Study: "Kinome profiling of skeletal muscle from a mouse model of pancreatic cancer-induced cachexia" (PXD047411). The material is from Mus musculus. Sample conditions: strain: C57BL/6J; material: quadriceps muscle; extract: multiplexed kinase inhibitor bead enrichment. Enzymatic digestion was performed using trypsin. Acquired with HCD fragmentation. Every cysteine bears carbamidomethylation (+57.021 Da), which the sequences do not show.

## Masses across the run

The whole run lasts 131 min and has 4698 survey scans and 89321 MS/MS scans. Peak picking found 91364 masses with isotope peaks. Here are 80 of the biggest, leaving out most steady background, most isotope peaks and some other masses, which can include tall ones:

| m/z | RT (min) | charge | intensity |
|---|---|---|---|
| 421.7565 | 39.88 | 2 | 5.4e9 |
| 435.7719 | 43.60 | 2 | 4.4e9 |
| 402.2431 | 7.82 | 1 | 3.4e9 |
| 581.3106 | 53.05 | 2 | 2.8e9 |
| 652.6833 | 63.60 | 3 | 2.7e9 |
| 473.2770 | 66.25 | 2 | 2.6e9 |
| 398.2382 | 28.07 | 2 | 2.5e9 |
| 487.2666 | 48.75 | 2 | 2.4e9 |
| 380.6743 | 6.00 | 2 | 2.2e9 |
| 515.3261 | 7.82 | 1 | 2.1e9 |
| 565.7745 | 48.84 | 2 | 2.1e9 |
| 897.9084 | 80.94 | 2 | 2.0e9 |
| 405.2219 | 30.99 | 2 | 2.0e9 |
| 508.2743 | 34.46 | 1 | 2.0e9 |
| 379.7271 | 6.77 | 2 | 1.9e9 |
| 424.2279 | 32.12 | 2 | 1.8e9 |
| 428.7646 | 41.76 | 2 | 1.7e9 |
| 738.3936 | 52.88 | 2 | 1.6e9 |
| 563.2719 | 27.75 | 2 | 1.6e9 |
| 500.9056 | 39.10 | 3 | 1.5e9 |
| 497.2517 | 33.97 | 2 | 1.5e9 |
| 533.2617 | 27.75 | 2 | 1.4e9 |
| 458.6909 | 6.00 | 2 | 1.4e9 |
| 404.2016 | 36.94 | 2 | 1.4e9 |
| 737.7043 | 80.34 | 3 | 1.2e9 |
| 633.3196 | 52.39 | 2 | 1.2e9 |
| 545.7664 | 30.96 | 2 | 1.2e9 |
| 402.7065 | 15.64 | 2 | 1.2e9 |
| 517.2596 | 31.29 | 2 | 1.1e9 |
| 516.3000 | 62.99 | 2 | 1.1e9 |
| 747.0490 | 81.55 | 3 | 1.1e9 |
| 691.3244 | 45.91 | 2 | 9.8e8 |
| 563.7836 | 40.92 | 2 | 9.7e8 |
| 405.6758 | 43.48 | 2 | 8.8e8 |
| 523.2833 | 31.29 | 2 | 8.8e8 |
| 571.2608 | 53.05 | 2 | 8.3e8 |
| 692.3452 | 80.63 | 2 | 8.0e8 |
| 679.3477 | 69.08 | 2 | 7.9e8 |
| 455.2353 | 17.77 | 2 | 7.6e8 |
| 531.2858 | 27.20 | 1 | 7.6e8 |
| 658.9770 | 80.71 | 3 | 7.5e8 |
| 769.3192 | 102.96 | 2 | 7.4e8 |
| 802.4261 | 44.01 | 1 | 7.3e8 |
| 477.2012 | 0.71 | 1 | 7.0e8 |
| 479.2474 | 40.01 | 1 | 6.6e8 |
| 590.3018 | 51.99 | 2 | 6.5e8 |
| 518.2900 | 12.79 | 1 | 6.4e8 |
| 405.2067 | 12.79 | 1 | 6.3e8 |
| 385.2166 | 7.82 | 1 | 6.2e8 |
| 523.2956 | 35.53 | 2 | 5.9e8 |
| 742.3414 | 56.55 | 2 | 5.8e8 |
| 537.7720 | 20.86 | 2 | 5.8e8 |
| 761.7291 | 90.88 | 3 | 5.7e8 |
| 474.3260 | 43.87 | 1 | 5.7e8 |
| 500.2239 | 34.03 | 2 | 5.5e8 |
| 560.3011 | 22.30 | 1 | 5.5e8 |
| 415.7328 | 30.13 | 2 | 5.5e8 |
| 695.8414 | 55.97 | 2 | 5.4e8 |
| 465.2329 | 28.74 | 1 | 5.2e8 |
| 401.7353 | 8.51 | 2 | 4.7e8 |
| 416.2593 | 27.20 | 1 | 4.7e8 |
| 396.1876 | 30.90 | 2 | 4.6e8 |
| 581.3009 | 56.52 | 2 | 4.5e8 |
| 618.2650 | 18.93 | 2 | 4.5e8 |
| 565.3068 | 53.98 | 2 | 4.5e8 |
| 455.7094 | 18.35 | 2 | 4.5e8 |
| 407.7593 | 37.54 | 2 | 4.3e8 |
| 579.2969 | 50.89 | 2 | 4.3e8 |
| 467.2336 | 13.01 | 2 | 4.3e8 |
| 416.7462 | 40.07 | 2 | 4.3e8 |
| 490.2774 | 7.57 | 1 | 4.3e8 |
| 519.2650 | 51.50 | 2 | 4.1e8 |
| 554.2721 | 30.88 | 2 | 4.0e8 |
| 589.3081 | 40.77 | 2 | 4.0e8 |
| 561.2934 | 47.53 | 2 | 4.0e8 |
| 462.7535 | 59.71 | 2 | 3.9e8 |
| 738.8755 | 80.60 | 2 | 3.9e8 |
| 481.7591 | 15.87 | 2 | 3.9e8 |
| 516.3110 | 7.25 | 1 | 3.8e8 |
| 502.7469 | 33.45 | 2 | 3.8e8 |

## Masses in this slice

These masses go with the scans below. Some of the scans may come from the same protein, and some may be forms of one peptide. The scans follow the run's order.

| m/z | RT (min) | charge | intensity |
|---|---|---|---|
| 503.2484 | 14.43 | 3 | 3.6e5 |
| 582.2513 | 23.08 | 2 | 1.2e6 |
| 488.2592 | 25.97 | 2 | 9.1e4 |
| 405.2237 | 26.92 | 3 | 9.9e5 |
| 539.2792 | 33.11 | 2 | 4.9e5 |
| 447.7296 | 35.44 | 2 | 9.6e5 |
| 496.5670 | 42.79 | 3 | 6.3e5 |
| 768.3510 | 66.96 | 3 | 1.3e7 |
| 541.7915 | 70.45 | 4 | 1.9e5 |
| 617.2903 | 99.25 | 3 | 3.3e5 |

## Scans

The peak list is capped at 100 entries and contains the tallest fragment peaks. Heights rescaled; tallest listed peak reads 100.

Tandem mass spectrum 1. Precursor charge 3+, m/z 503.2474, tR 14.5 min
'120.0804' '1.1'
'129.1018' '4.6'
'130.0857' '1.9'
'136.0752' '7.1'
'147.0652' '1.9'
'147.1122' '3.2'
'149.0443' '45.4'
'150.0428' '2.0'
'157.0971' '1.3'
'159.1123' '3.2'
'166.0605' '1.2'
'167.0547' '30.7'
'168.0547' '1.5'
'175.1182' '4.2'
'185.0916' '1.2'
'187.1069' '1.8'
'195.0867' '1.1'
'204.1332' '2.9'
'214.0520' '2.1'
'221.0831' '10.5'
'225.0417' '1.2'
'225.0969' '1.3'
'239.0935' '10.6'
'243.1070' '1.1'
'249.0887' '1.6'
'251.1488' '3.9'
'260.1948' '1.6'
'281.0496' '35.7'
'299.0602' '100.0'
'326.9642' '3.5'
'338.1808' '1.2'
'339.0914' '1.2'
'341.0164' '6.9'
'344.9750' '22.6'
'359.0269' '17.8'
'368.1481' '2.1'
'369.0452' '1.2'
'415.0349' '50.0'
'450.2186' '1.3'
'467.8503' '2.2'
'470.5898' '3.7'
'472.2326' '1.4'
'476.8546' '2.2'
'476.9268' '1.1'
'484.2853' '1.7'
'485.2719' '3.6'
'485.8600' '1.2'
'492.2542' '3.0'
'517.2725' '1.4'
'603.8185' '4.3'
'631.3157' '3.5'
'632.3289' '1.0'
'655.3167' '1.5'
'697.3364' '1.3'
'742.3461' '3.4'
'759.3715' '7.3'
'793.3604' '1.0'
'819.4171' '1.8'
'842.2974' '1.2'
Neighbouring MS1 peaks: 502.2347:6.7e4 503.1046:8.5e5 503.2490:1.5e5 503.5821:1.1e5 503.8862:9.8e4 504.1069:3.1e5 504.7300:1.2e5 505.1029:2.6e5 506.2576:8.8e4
Likeliest peptide: not identified

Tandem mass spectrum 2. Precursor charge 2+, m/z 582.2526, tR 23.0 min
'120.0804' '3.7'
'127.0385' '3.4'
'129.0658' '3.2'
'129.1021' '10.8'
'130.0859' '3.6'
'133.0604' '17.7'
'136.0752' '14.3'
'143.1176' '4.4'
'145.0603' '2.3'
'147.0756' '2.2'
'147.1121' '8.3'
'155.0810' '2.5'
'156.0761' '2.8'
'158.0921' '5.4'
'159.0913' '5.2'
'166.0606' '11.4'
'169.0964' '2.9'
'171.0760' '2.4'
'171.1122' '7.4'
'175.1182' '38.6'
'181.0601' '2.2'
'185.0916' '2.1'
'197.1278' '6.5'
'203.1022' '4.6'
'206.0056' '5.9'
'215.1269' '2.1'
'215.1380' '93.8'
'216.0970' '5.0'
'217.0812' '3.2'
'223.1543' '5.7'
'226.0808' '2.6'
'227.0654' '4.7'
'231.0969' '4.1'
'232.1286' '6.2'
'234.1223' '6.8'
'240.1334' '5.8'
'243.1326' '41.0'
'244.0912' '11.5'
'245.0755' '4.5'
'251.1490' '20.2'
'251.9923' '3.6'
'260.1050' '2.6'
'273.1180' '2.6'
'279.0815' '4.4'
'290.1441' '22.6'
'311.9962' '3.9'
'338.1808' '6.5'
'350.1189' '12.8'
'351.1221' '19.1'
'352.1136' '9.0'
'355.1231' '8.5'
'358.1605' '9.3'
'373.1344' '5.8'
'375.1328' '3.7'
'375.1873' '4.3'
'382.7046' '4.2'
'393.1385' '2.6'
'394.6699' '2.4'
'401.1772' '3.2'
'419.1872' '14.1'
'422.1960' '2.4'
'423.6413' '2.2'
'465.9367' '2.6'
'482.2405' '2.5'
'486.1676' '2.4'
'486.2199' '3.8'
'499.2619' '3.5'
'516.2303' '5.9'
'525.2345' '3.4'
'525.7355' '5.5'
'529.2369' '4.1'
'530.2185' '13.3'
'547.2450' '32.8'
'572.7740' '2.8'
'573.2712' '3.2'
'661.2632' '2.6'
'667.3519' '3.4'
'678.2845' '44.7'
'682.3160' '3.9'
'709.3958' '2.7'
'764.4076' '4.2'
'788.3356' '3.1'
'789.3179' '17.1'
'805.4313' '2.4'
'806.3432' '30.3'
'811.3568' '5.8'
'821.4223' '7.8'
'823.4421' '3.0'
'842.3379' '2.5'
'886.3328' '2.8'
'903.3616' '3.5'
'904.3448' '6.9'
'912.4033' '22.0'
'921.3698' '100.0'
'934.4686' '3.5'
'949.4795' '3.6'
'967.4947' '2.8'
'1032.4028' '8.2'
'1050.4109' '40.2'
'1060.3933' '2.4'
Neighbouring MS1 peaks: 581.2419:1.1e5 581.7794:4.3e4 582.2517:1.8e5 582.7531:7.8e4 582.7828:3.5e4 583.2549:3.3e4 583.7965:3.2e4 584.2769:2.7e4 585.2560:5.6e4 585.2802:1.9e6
Likeliest peptide: LEDQMQEDR
P(correct): 99%
Peak annotations: y1 at 175.1182; y2 at 290.1441; y3 at 419.1872; y4 at 547.2450; y5 at 678.2845; y6 at 806.3432; y7 at 921.3698; y8 at 1050.4109; b2 at 243.1326; b3 at 358.1605; b4 at 486.2199; y1-NH3 at 158.0921; y2-NH3 at 273.1180; y3-H2O at 401.1772; y4-H2O at 529.2369; y4-NH3 at 530.2185; y5-NH3 at 661.2632; y6-H2O at 788.3356; y6-NH3 at 789.3179; y6-H2O++ at 394.6699; y7-H2O at 903.3616; y7-NH3 at 904.3448; y8-H2O at 1032.4028; a2 at 215.1380; DQ-CO internal at 216.0970; ED-CO internal at 217.0812; ED-H2O internal at 227.0654; DQ internal at 244.0912; ED internal at 245.0755; QM internal at 260.1050; EDQ-H2O internal at 355.1231; EDQ internal at 373.1344; DQM internal at 375.1328

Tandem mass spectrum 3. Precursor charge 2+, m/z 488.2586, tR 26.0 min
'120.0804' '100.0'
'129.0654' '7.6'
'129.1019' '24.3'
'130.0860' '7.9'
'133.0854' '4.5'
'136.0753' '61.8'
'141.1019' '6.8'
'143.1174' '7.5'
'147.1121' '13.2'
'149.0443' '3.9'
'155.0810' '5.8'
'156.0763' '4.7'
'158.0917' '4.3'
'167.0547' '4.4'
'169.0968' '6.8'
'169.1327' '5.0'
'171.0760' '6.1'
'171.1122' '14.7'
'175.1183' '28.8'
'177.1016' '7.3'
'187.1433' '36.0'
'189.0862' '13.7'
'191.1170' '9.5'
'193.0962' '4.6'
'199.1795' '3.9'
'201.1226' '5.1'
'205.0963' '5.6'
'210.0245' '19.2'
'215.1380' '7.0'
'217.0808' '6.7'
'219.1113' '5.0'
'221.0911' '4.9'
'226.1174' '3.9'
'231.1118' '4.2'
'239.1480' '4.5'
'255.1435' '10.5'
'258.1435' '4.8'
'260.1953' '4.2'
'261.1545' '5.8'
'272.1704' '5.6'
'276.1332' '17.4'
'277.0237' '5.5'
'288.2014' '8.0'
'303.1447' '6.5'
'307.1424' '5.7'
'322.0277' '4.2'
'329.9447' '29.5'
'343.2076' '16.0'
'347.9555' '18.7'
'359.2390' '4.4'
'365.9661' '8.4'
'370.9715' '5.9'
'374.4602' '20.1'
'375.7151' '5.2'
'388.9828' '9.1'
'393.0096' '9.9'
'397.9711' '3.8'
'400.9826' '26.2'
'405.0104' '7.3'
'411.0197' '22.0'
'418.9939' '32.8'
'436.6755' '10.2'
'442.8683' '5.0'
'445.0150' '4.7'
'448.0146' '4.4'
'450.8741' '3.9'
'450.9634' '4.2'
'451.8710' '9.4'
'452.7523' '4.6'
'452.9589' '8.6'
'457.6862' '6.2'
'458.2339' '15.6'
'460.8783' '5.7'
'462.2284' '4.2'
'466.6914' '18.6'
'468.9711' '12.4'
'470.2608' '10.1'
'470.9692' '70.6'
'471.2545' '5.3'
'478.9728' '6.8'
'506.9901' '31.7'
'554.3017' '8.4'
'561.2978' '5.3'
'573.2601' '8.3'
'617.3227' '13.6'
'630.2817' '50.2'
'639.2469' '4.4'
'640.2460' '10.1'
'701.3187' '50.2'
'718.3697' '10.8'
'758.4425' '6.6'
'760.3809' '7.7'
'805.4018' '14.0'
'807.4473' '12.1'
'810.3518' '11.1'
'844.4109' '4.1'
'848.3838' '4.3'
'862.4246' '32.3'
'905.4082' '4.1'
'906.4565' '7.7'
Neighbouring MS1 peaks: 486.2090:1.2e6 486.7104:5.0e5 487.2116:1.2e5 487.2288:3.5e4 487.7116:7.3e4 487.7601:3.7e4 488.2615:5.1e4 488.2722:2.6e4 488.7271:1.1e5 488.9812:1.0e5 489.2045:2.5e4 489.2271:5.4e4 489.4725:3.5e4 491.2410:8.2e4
Likeliest peptide: LGSTEEAIR
P(correct): 90%
Peak annotations: y1 at 175.1183; y2 at 288.2014; y3 at 359.2390; y5 at 617.3227; y6 at 718.3697; y7 at 805.4018; y8 at 862.4246; b2 at 171.1122; b3 at 258.1435; y1-NH3 at 158.0917; y4-NH3 at 471.2545; y8-H2O at 844.4109; a2 at 143.1174

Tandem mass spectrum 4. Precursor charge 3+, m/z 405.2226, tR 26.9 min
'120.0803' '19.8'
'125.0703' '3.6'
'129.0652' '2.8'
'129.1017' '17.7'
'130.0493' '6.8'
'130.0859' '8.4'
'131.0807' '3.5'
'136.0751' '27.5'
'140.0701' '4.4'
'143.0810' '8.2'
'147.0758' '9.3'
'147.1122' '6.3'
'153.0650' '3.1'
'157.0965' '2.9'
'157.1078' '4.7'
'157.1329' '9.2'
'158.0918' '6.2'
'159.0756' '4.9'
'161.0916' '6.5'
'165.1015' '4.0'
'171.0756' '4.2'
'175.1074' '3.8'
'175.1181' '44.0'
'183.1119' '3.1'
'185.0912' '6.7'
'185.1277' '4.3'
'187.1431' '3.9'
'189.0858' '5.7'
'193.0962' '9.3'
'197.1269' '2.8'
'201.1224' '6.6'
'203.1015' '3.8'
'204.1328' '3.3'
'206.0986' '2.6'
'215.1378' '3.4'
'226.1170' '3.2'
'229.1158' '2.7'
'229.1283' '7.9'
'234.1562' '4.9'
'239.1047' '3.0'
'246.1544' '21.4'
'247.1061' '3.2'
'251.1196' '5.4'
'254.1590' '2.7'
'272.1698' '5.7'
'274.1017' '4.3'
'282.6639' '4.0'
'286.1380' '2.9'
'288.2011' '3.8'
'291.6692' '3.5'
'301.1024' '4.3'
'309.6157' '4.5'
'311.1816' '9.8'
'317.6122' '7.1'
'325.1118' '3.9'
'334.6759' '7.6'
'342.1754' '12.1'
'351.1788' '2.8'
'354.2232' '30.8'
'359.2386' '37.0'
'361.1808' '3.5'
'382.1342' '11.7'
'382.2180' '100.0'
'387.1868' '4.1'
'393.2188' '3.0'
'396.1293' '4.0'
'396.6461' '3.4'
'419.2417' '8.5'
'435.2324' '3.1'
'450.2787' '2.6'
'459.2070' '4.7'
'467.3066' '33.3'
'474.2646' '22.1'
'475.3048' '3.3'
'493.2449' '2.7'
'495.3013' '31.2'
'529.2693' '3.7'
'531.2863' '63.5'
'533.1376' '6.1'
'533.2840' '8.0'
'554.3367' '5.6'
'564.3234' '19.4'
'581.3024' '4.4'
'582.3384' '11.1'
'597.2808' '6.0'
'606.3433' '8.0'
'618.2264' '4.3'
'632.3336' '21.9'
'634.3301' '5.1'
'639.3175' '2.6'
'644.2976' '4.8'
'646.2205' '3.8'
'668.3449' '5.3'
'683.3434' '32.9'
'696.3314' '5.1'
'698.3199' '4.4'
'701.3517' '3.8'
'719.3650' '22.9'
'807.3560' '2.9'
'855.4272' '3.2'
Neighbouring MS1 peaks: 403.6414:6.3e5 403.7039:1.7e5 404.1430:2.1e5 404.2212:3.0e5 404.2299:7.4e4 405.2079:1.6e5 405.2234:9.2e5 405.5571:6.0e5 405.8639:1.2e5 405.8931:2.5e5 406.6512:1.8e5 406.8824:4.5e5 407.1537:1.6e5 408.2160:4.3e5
Likeliest peptide: RPGAISTGDIAR
P(correct): 99%
Peak annotations: y1 at 175.1181; y2 at 246.1544; y3 at 359.2386; y4 at 474.2646; y5 at 531.2863; y6 at 632.3336; y7 at 719.3650; b2 at 254.1590; b3 at 311.1816; b4 at 382.2180; b5 at 495.3013; b6 at 582.3384; b6++ at 291.6692; b9 at 855.4272; y1-H2O at 157.1078; y1-NH3 at 158.0918; y2-NH3 at 229.1283; y7-H2O at 701.3517; y7-H2O++ at 351.1788; b6-H2O at 564.3234; b6-H2O++ at 282.6639; a4 at 354.2232; a5 at 467.3066; a6 at 554.3367; GA internal at 129.0652; TG-CO internal at 131.0807; AI-CO internal at 157.1329; TG internal at 159.0756; ST-CO internal at 161.0916; ST-H2O internal at 171.0756; IS-H2O internal at 183.1119; AI internal at 185.1277; ST internal at 189.0858; IS internal at 201.1224; PGA internal at 226.1170; DI internal at 229.1158; TGD internal at 274.1017; GDI internal at 286.1380; TGDI internal at 387.1868

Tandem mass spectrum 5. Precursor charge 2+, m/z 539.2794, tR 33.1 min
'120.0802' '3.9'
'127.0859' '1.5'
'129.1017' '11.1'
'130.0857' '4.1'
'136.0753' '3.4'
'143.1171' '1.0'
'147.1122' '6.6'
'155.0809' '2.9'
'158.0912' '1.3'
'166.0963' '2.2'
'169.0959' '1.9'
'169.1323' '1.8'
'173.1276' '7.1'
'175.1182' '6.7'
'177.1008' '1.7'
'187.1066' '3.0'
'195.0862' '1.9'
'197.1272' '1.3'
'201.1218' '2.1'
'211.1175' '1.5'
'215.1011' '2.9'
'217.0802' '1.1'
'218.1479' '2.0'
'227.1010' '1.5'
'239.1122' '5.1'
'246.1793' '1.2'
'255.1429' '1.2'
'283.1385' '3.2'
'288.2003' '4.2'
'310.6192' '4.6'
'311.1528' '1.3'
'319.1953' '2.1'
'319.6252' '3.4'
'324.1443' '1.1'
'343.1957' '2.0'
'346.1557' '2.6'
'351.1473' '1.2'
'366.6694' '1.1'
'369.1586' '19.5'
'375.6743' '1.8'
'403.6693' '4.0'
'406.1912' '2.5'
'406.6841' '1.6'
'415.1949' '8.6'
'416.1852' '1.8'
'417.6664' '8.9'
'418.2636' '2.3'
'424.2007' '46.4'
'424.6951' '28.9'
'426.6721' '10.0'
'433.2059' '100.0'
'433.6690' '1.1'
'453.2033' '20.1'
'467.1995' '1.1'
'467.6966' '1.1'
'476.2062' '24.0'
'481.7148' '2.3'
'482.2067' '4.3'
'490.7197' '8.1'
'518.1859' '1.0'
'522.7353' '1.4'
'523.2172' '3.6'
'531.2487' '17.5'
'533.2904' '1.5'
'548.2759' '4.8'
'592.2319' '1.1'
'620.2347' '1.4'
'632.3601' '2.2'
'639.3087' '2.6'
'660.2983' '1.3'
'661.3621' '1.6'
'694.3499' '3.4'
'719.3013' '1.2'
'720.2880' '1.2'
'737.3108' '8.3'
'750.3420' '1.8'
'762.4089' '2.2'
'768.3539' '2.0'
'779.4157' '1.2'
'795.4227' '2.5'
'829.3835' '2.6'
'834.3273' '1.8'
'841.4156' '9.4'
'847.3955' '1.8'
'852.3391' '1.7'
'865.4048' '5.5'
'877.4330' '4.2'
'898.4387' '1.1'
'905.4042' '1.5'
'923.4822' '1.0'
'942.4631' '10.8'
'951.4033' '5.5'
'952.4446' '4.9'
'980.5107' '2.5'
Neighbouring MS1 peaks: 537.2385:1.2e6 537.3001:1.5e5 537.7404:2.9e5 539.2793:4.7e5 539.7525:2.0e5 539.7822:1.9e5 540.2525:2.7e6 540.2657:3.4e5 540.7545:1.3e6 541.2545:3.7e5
Likeliest peptide: PGQYVDVTAK
P(correct): 90%
Peak annotations: y1 at 147.1122; y2 at 218.1479; y3 at 319.1953; y4 at 418.2636; y5 at 533.2904; y6 at 632.3601; y7 at 795.4227; y8 at 923.4822; y9 at 980.5107; b2 at 155.0809; b3 at 283.1385; b6 at 660.2983; y1-H2O at 129.1017; y1-NH3 at 130.0857; y2-NH3 at 201.1218; a2 at 127.0859; a3 at 255.1429; Y immonium at 136.0753

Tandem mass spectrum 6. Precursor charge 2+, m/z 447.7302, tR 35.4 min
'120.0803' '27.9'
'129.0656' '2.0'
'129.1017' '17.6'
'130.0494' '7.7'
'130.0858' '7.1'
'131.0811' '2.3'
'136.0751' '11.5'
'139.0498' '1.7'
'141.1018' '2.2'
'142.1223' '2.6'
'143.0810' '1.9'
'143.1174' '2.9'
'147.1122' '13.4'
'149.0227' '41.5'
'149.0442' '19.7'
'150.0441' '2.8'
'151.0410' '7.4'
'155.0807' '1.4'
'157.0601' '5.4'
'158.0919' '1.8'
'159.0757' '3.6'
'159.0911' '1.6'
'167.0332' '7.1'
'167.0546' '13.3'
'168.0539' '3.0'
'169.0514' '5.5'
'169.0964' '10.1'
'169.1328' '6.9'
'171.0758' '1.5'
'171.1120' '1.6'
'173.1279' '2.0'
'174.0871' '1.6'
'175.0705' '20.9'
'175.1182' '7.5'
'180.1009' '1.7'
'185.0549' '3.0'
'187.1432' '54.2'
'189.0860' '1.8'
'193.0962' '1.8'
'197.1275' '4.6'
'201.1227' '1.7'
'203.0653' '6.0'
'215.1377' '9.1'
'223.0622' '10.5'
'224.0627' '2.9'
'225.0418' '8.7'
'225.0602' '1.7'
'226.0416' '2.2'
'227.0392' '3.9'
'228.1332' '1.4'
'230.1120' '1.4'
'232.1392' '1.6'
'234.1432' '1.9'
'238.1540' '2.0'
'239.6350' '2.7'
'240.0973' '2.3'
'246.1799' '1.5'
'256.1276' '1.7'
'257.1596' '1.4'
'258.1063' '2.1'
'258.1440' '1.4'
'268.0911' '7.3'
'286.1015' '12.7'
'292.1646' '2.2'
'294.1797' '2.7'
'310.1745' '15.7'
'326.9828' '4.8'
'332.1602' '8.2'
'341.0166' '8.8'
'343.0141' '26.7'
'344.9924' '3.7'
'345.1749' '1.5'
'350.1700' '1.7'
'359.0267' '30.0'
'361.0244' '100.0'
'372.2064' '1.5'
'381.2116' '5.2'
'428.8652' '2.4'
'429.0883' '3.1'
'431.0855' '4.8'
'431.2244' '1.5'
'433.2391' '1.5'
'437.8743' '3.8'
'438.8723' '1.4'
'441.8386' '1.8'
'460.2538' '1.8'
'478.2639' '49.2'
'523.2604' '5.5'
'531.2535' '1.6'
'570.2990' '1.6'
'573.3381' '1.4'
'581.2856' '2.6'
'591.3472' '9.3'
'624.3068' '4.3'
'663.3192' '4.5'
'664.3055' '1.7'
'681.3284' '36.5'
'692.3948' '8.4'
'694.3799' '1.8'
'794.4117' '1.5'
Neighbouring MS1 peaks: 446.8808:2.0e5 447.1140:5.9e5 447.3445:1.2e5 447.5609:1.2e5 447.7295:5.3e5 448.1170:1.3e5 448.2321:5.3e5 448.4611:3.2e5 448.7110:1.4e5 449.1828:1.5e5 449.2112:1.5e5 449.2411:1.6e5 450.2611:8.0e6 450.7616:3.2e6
Likeliest peptide: DSTLPAYK
P(correct): 99%
Peak annotations: y1 at 147.1122; y2 at 310.1745; y3 at 381.2116; y4 at 478.2639; y4++ at 239.6350; y5 at 591.3472; y6 at 692.3948; b2 at 203.0653; y1-H2O at 129.1017; y1-NH3 at 130.0858; y2-H2O at 292.1646; y4-H2O at 460.2538; b2-H2O at 185.0549; b3-H2O at 286.1015; a2 at 175.0705; PAY internal at 332.1602; Y immonium at 136.0751
Probable co-eluting peptide: TLGTGSFGR/2 at m/z 448.23, with y1 at 175.1182; b2 at 215.1377; y2 at 232.1392; y5 at 523.2604; y6 at 624.3068; y7 at 681.3284; y8 at 794.4117

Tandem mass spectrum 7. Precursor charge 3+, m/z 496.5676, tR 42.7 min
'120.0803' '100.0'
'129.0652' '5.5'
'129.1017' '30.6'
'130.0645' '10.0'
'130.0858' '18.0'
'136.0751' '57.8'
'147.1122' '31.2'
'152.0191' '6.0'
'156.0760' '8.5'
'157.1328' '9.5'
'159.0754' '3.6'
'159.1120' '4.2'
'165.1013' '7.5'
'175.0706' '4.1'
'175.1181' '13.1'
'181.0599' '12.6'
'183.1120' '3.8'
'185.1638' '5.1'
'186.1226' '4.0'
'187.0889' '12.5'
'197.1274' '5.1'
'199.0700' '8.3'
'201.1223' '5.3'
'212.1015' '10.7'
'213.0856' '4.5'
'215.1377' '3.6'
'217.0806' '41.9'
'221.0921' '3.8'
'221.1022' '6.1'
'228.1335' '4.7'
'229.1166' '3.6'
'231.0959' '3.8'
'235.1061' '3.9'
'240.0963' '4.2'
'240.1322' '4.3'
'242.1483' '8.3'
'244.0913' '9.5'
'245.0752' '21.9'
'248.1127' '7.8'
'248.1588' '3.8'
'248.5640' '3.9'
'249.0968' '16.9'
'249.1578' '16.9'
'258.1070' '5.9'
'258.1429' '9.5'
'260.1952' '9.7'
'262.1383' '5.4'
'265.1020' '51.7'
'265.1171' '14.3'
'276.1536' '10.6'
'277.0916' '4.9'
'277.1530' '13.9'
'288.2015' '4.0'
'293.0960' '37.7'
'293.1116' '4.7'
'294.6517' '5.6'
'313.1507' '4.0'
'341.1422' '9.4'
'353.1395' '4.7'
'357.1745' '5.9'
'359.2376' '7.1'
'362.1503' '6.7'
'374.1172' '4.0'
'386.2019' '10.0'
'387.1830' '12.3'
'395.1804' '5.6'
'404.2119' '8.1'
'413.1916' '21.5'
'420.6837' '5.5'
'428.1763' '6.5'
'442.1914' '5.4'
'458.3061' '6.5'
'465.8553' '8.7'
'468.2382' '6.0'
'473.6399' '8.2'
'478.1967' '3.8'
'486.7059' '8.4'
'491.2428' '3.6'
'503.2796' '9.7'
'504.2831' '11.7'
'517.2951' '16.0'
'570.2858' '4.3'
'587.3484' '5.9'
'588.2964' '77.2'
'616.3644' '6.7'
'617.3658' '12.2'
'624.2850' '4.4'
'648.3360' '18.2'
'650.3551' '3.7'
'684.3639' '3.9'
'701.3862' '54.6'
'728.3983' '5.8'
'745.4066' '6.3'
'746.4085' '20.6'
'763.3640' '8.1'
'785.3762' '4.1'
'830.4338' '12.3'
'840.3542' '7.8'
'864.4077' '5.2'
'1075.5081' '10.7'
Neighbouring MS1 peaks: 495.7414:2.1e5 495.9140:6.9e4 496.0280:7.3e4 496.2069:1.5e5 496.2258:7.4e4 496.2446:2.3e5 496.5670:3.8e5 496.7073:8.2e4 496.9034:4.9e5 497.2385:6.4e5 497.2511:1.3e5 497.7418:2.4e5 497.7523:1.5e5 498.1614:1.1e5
Likeliest peptide: FQHPNTDMLQEK
P(correct): 99%
Peak annotations: y1 at 147.1122; y2 at 276.1536; y3 at 404.2119; y4 at 517.2951; y5 at 648.3360; y6 at 763.3640; y7 at 864.4077; y9 at 1075.5081; b3 at 413.1916; b5 at 624.2850; b7 at 840.3542; b7++ at 420.6837; y1-H2O at 129.1017; y1-NH3 at 130.0858; y2-H2O at 258.1429; y3-H2O at 386.2019; y3-NH3 at 387.1830; b3-H2O at 395.1804; PNT internal at 313.1507; PNTD internal at 428.1763; F immonium at 120.0803

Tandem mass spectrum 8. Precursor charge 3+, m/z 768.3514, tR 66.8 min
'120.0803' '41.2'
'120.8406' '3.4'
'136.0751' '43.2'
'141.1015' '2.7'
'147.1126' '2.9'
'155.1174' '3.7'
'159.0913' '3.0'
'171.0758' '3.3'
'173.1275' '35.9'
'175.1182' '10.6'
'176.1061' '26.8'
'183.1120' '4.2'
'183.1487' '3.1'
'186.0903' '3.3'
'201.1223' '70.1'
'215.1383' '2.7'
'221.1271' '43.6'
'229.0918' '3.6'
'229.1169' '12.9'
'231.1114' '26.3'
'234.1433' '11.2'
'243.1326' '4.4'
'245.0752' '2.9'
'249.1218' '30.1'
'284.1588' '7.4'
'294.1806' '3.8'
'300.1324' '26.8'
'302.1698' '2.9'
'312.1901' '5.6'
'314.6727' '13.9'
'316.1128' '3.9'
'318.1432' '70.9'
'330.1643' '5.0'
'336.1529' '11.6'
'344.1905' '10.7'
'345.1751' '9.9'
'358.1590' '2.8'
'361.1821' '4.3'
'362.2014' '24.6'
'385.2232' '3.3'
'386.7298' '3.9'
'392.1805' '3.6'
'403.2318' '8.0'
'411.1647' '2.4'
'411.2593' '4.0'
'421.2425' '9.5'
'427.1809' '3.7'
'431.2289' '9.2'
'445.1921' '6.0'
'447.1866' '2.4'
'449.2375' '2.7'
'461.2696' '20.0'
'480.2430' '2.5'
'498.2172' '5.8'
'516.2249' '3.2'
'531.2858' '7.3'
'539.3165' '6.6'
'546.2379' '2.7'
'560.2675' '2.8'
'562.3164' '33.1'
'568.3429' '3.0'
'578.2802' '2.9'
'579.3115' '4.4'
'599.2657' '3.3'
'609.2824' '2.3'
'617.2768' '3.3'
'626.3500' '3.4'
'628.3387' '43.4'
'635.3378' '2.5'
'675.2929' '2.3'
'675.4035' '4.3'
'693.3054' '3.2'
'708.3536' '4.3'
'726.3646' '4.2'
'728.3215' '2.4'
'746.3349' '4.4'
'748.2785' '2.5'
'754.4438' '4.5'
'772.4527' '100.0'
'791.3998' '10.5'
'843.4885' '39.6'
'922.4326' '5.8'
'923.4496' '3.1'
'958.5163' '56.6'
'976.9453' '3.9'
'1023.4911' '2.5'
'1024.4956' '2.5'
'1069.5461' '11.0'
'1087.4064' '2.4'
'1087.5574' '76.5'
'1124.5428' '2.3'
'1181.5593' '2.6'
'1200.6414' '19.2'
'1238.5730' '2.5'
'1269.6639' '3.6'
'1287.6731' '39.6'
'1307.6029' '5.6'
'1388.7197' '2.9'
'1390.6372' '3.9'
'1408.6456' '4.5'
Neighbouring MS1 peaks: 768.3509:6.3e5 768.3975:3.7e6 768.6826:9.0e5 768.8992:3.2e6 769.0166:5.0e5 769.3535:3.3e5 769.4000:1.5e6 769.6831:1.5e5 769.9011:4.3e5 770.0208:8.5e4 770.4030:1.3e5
Likeliest peptide: no confident match

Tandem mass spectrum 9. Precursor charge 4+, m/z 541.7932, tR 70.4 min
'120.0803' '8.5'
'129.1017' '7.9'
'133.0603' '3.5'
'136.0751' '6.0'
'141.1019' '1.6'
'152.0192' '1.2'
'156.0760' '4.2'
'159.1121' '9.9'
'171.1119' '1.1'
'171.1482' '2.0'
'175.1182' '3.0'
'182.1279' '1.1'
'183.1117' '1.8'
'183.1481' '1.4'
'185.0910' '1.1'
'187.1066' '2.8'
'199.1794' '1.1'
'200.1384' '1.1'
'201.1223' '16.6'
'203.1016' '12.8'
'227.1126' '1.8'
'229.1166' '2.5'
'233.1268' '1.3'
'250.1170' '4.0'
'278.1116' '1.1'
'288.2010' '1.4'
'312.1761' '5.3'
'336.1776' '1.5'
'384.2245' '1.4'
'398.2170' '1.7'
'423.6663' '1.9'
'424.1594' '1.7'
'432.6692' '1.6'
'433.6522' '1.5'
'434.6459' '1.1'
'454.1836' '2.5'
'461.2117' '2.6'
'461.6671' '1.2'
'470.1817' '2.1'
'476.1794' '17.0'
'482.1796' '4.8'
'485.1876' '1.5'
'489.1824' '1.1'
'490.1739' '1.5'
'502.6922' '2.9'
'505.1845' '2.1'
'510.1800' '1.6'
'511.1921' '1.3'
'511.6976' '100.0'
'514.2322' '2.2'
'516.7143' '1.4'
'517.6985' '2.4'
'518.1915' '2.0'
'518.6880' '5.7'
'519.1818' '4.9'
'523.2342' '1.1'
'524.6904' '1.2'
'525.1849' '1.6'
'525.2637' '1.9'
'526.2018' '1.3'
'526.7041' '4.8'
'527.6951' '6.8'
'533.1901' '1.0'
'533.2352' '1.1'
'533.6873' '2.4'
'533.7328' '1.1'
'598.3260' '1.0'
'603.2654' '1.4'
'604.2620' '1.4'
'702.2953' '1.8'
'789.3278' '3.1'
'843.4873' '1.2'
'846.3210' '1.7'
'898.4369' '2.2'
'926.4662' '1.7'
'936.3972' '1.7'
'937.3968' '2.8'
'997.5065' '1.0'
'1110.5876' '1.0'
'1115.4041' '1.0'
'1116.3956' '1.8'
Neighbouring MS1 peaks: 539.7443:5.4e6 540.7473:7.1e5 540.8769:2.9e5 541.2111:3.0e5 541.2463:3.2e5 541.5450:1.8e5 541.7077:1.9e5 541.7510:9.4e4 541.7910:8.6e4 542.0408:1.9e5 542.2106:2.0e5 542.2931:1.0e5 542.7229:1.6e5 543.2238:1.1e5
Likeliest peptide: IFHVTDNAVIKPGTPLYAAH
P(correct): 90%
Peak annotations: y1 at 156.0760; y2 at 227.1126; y4 at 461.2117; y6++ at 336.1776; y9 at 926.4662; b3 at 398.2170; b5 at 598.3260; b8 at 898.4369; b9 at 997.5065; b10 at 1110.5876; F immonium at 120.0803; Y immonium at 136.0751

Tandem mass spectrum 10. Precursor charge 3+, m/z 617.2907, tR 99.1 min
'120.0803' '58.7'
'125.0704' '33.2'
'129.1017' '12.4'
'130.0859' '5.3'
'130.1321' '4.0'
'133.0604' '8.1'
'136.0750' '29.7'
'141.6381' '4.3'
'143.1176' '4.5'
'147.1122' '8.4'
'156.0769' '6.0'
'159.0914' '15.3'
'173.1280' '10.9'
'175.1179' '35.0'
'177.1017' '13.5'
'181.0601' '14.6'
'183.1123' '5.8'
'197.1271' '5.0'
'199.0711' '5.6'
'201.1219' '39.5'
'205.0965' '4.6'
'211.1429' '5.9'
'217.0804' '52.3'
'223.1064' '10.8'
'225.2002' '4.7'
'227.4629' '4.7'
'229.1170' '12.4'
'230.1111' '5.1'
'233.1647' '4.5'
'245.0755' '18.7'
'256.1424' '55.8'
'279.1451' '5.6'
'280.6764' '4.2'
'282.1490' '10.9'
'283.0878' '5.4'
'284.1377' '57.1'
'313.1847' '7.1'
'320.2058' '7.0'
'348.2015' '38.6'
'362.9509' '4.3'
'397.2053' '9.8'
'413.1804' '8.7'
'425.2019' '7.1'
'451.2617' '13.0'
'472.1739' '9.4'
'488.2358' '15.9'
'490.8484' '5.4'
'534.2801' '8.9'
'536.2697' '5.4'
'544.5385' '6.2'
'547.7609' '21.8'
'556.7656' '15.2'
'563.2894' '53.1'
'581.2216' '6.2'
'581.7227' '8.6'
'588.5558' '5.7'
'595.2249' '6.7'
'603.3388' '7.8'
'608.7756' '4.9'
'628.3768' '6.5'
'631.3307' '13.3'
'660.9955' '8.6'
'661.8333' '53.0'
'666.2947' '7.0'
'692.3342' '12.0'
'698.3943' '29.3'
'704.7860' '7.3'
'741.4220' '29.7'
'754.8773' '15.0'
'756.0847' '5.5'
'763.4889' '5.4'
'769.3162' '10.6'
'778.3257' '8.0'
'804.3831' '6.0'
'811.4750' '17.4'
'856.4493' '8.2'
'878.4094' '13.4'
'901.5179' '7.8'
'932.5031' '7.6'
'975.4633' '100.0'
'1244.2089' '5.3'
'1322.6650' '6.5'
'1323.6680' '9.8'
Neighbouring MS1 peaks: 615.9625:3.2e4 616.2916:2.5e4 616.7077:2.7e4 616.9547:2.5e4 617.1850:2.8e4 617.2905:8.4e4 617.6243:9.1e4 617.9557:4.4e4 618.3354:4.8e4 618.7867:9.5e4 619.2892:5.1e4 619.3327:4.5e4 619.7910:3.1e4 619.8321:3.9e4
Likeliest peptide: DEPWPLHPWEPGSFR
P(correct): 99%
Peak annotations: y1 at 175.1179; y5 at 563.2894; y5++ at 282.1490; y6 at 692.3342; y7 at 878.4094; y8 at 975.4633; y8++ at 488.2358; y9++ at 556.7656; y11 at 1322.6650; y11++ at 661.8333; y12++ at 754.8773; b2 at 245.0755; y9-H2O++ at 547.7609; a2 at 217.0804; PLH internal at 348.2015; EPW internal at 413.1804; WPLH internal at 534.2801; PWPLH internal at 631.3307; F immonium at 120.0803; W immonium at 159.0914; y11 isotope at 1323.6680

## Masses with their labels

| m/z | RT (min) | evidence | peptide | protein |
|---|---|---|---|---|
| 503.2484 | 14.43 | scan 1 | unknown | - |
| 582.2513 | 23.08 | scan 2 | LEDQMQEDR | Cavin2 |
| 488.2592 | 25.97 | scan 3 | LGSTEEAIR | Cavin2 |
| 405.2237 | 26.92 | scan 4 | RPGAISTGDIAR | Mrpl3 |
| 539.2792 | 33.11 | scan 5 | PGQYVDVTAK | Mrpl3 |
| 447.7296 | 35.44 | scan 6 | DSTLPAYK | Mrpl3 |
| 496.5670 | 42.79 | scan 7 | FQHPNTDMLQEK | Cavin2 |
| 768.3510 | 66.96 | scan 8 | unknown | - |
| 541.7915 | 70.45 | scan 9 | IFHVTDNAVIKPGTPLYAAH | Mrpl3 |
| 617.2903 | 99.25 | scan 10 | DEPWPLHPWEPGSFR | Mrpl3 |

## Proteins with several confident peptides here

- Scans 2, 3 and 7: 3 peptides of Caveolae-associated protein 2 (Cavin2, Q63918). These scans cover residues 11-22, 40-48 and 315-323 of its 418 residues.
- Scans 4, 5, 6, 9 and 10: 5 peptides of Large ribosomal subunit protein uL3m (Mrpl3, Q99N95). These scans cover residues 82-96, 178-197, 200-209, 239-250 and 301-308 of its 348 residues.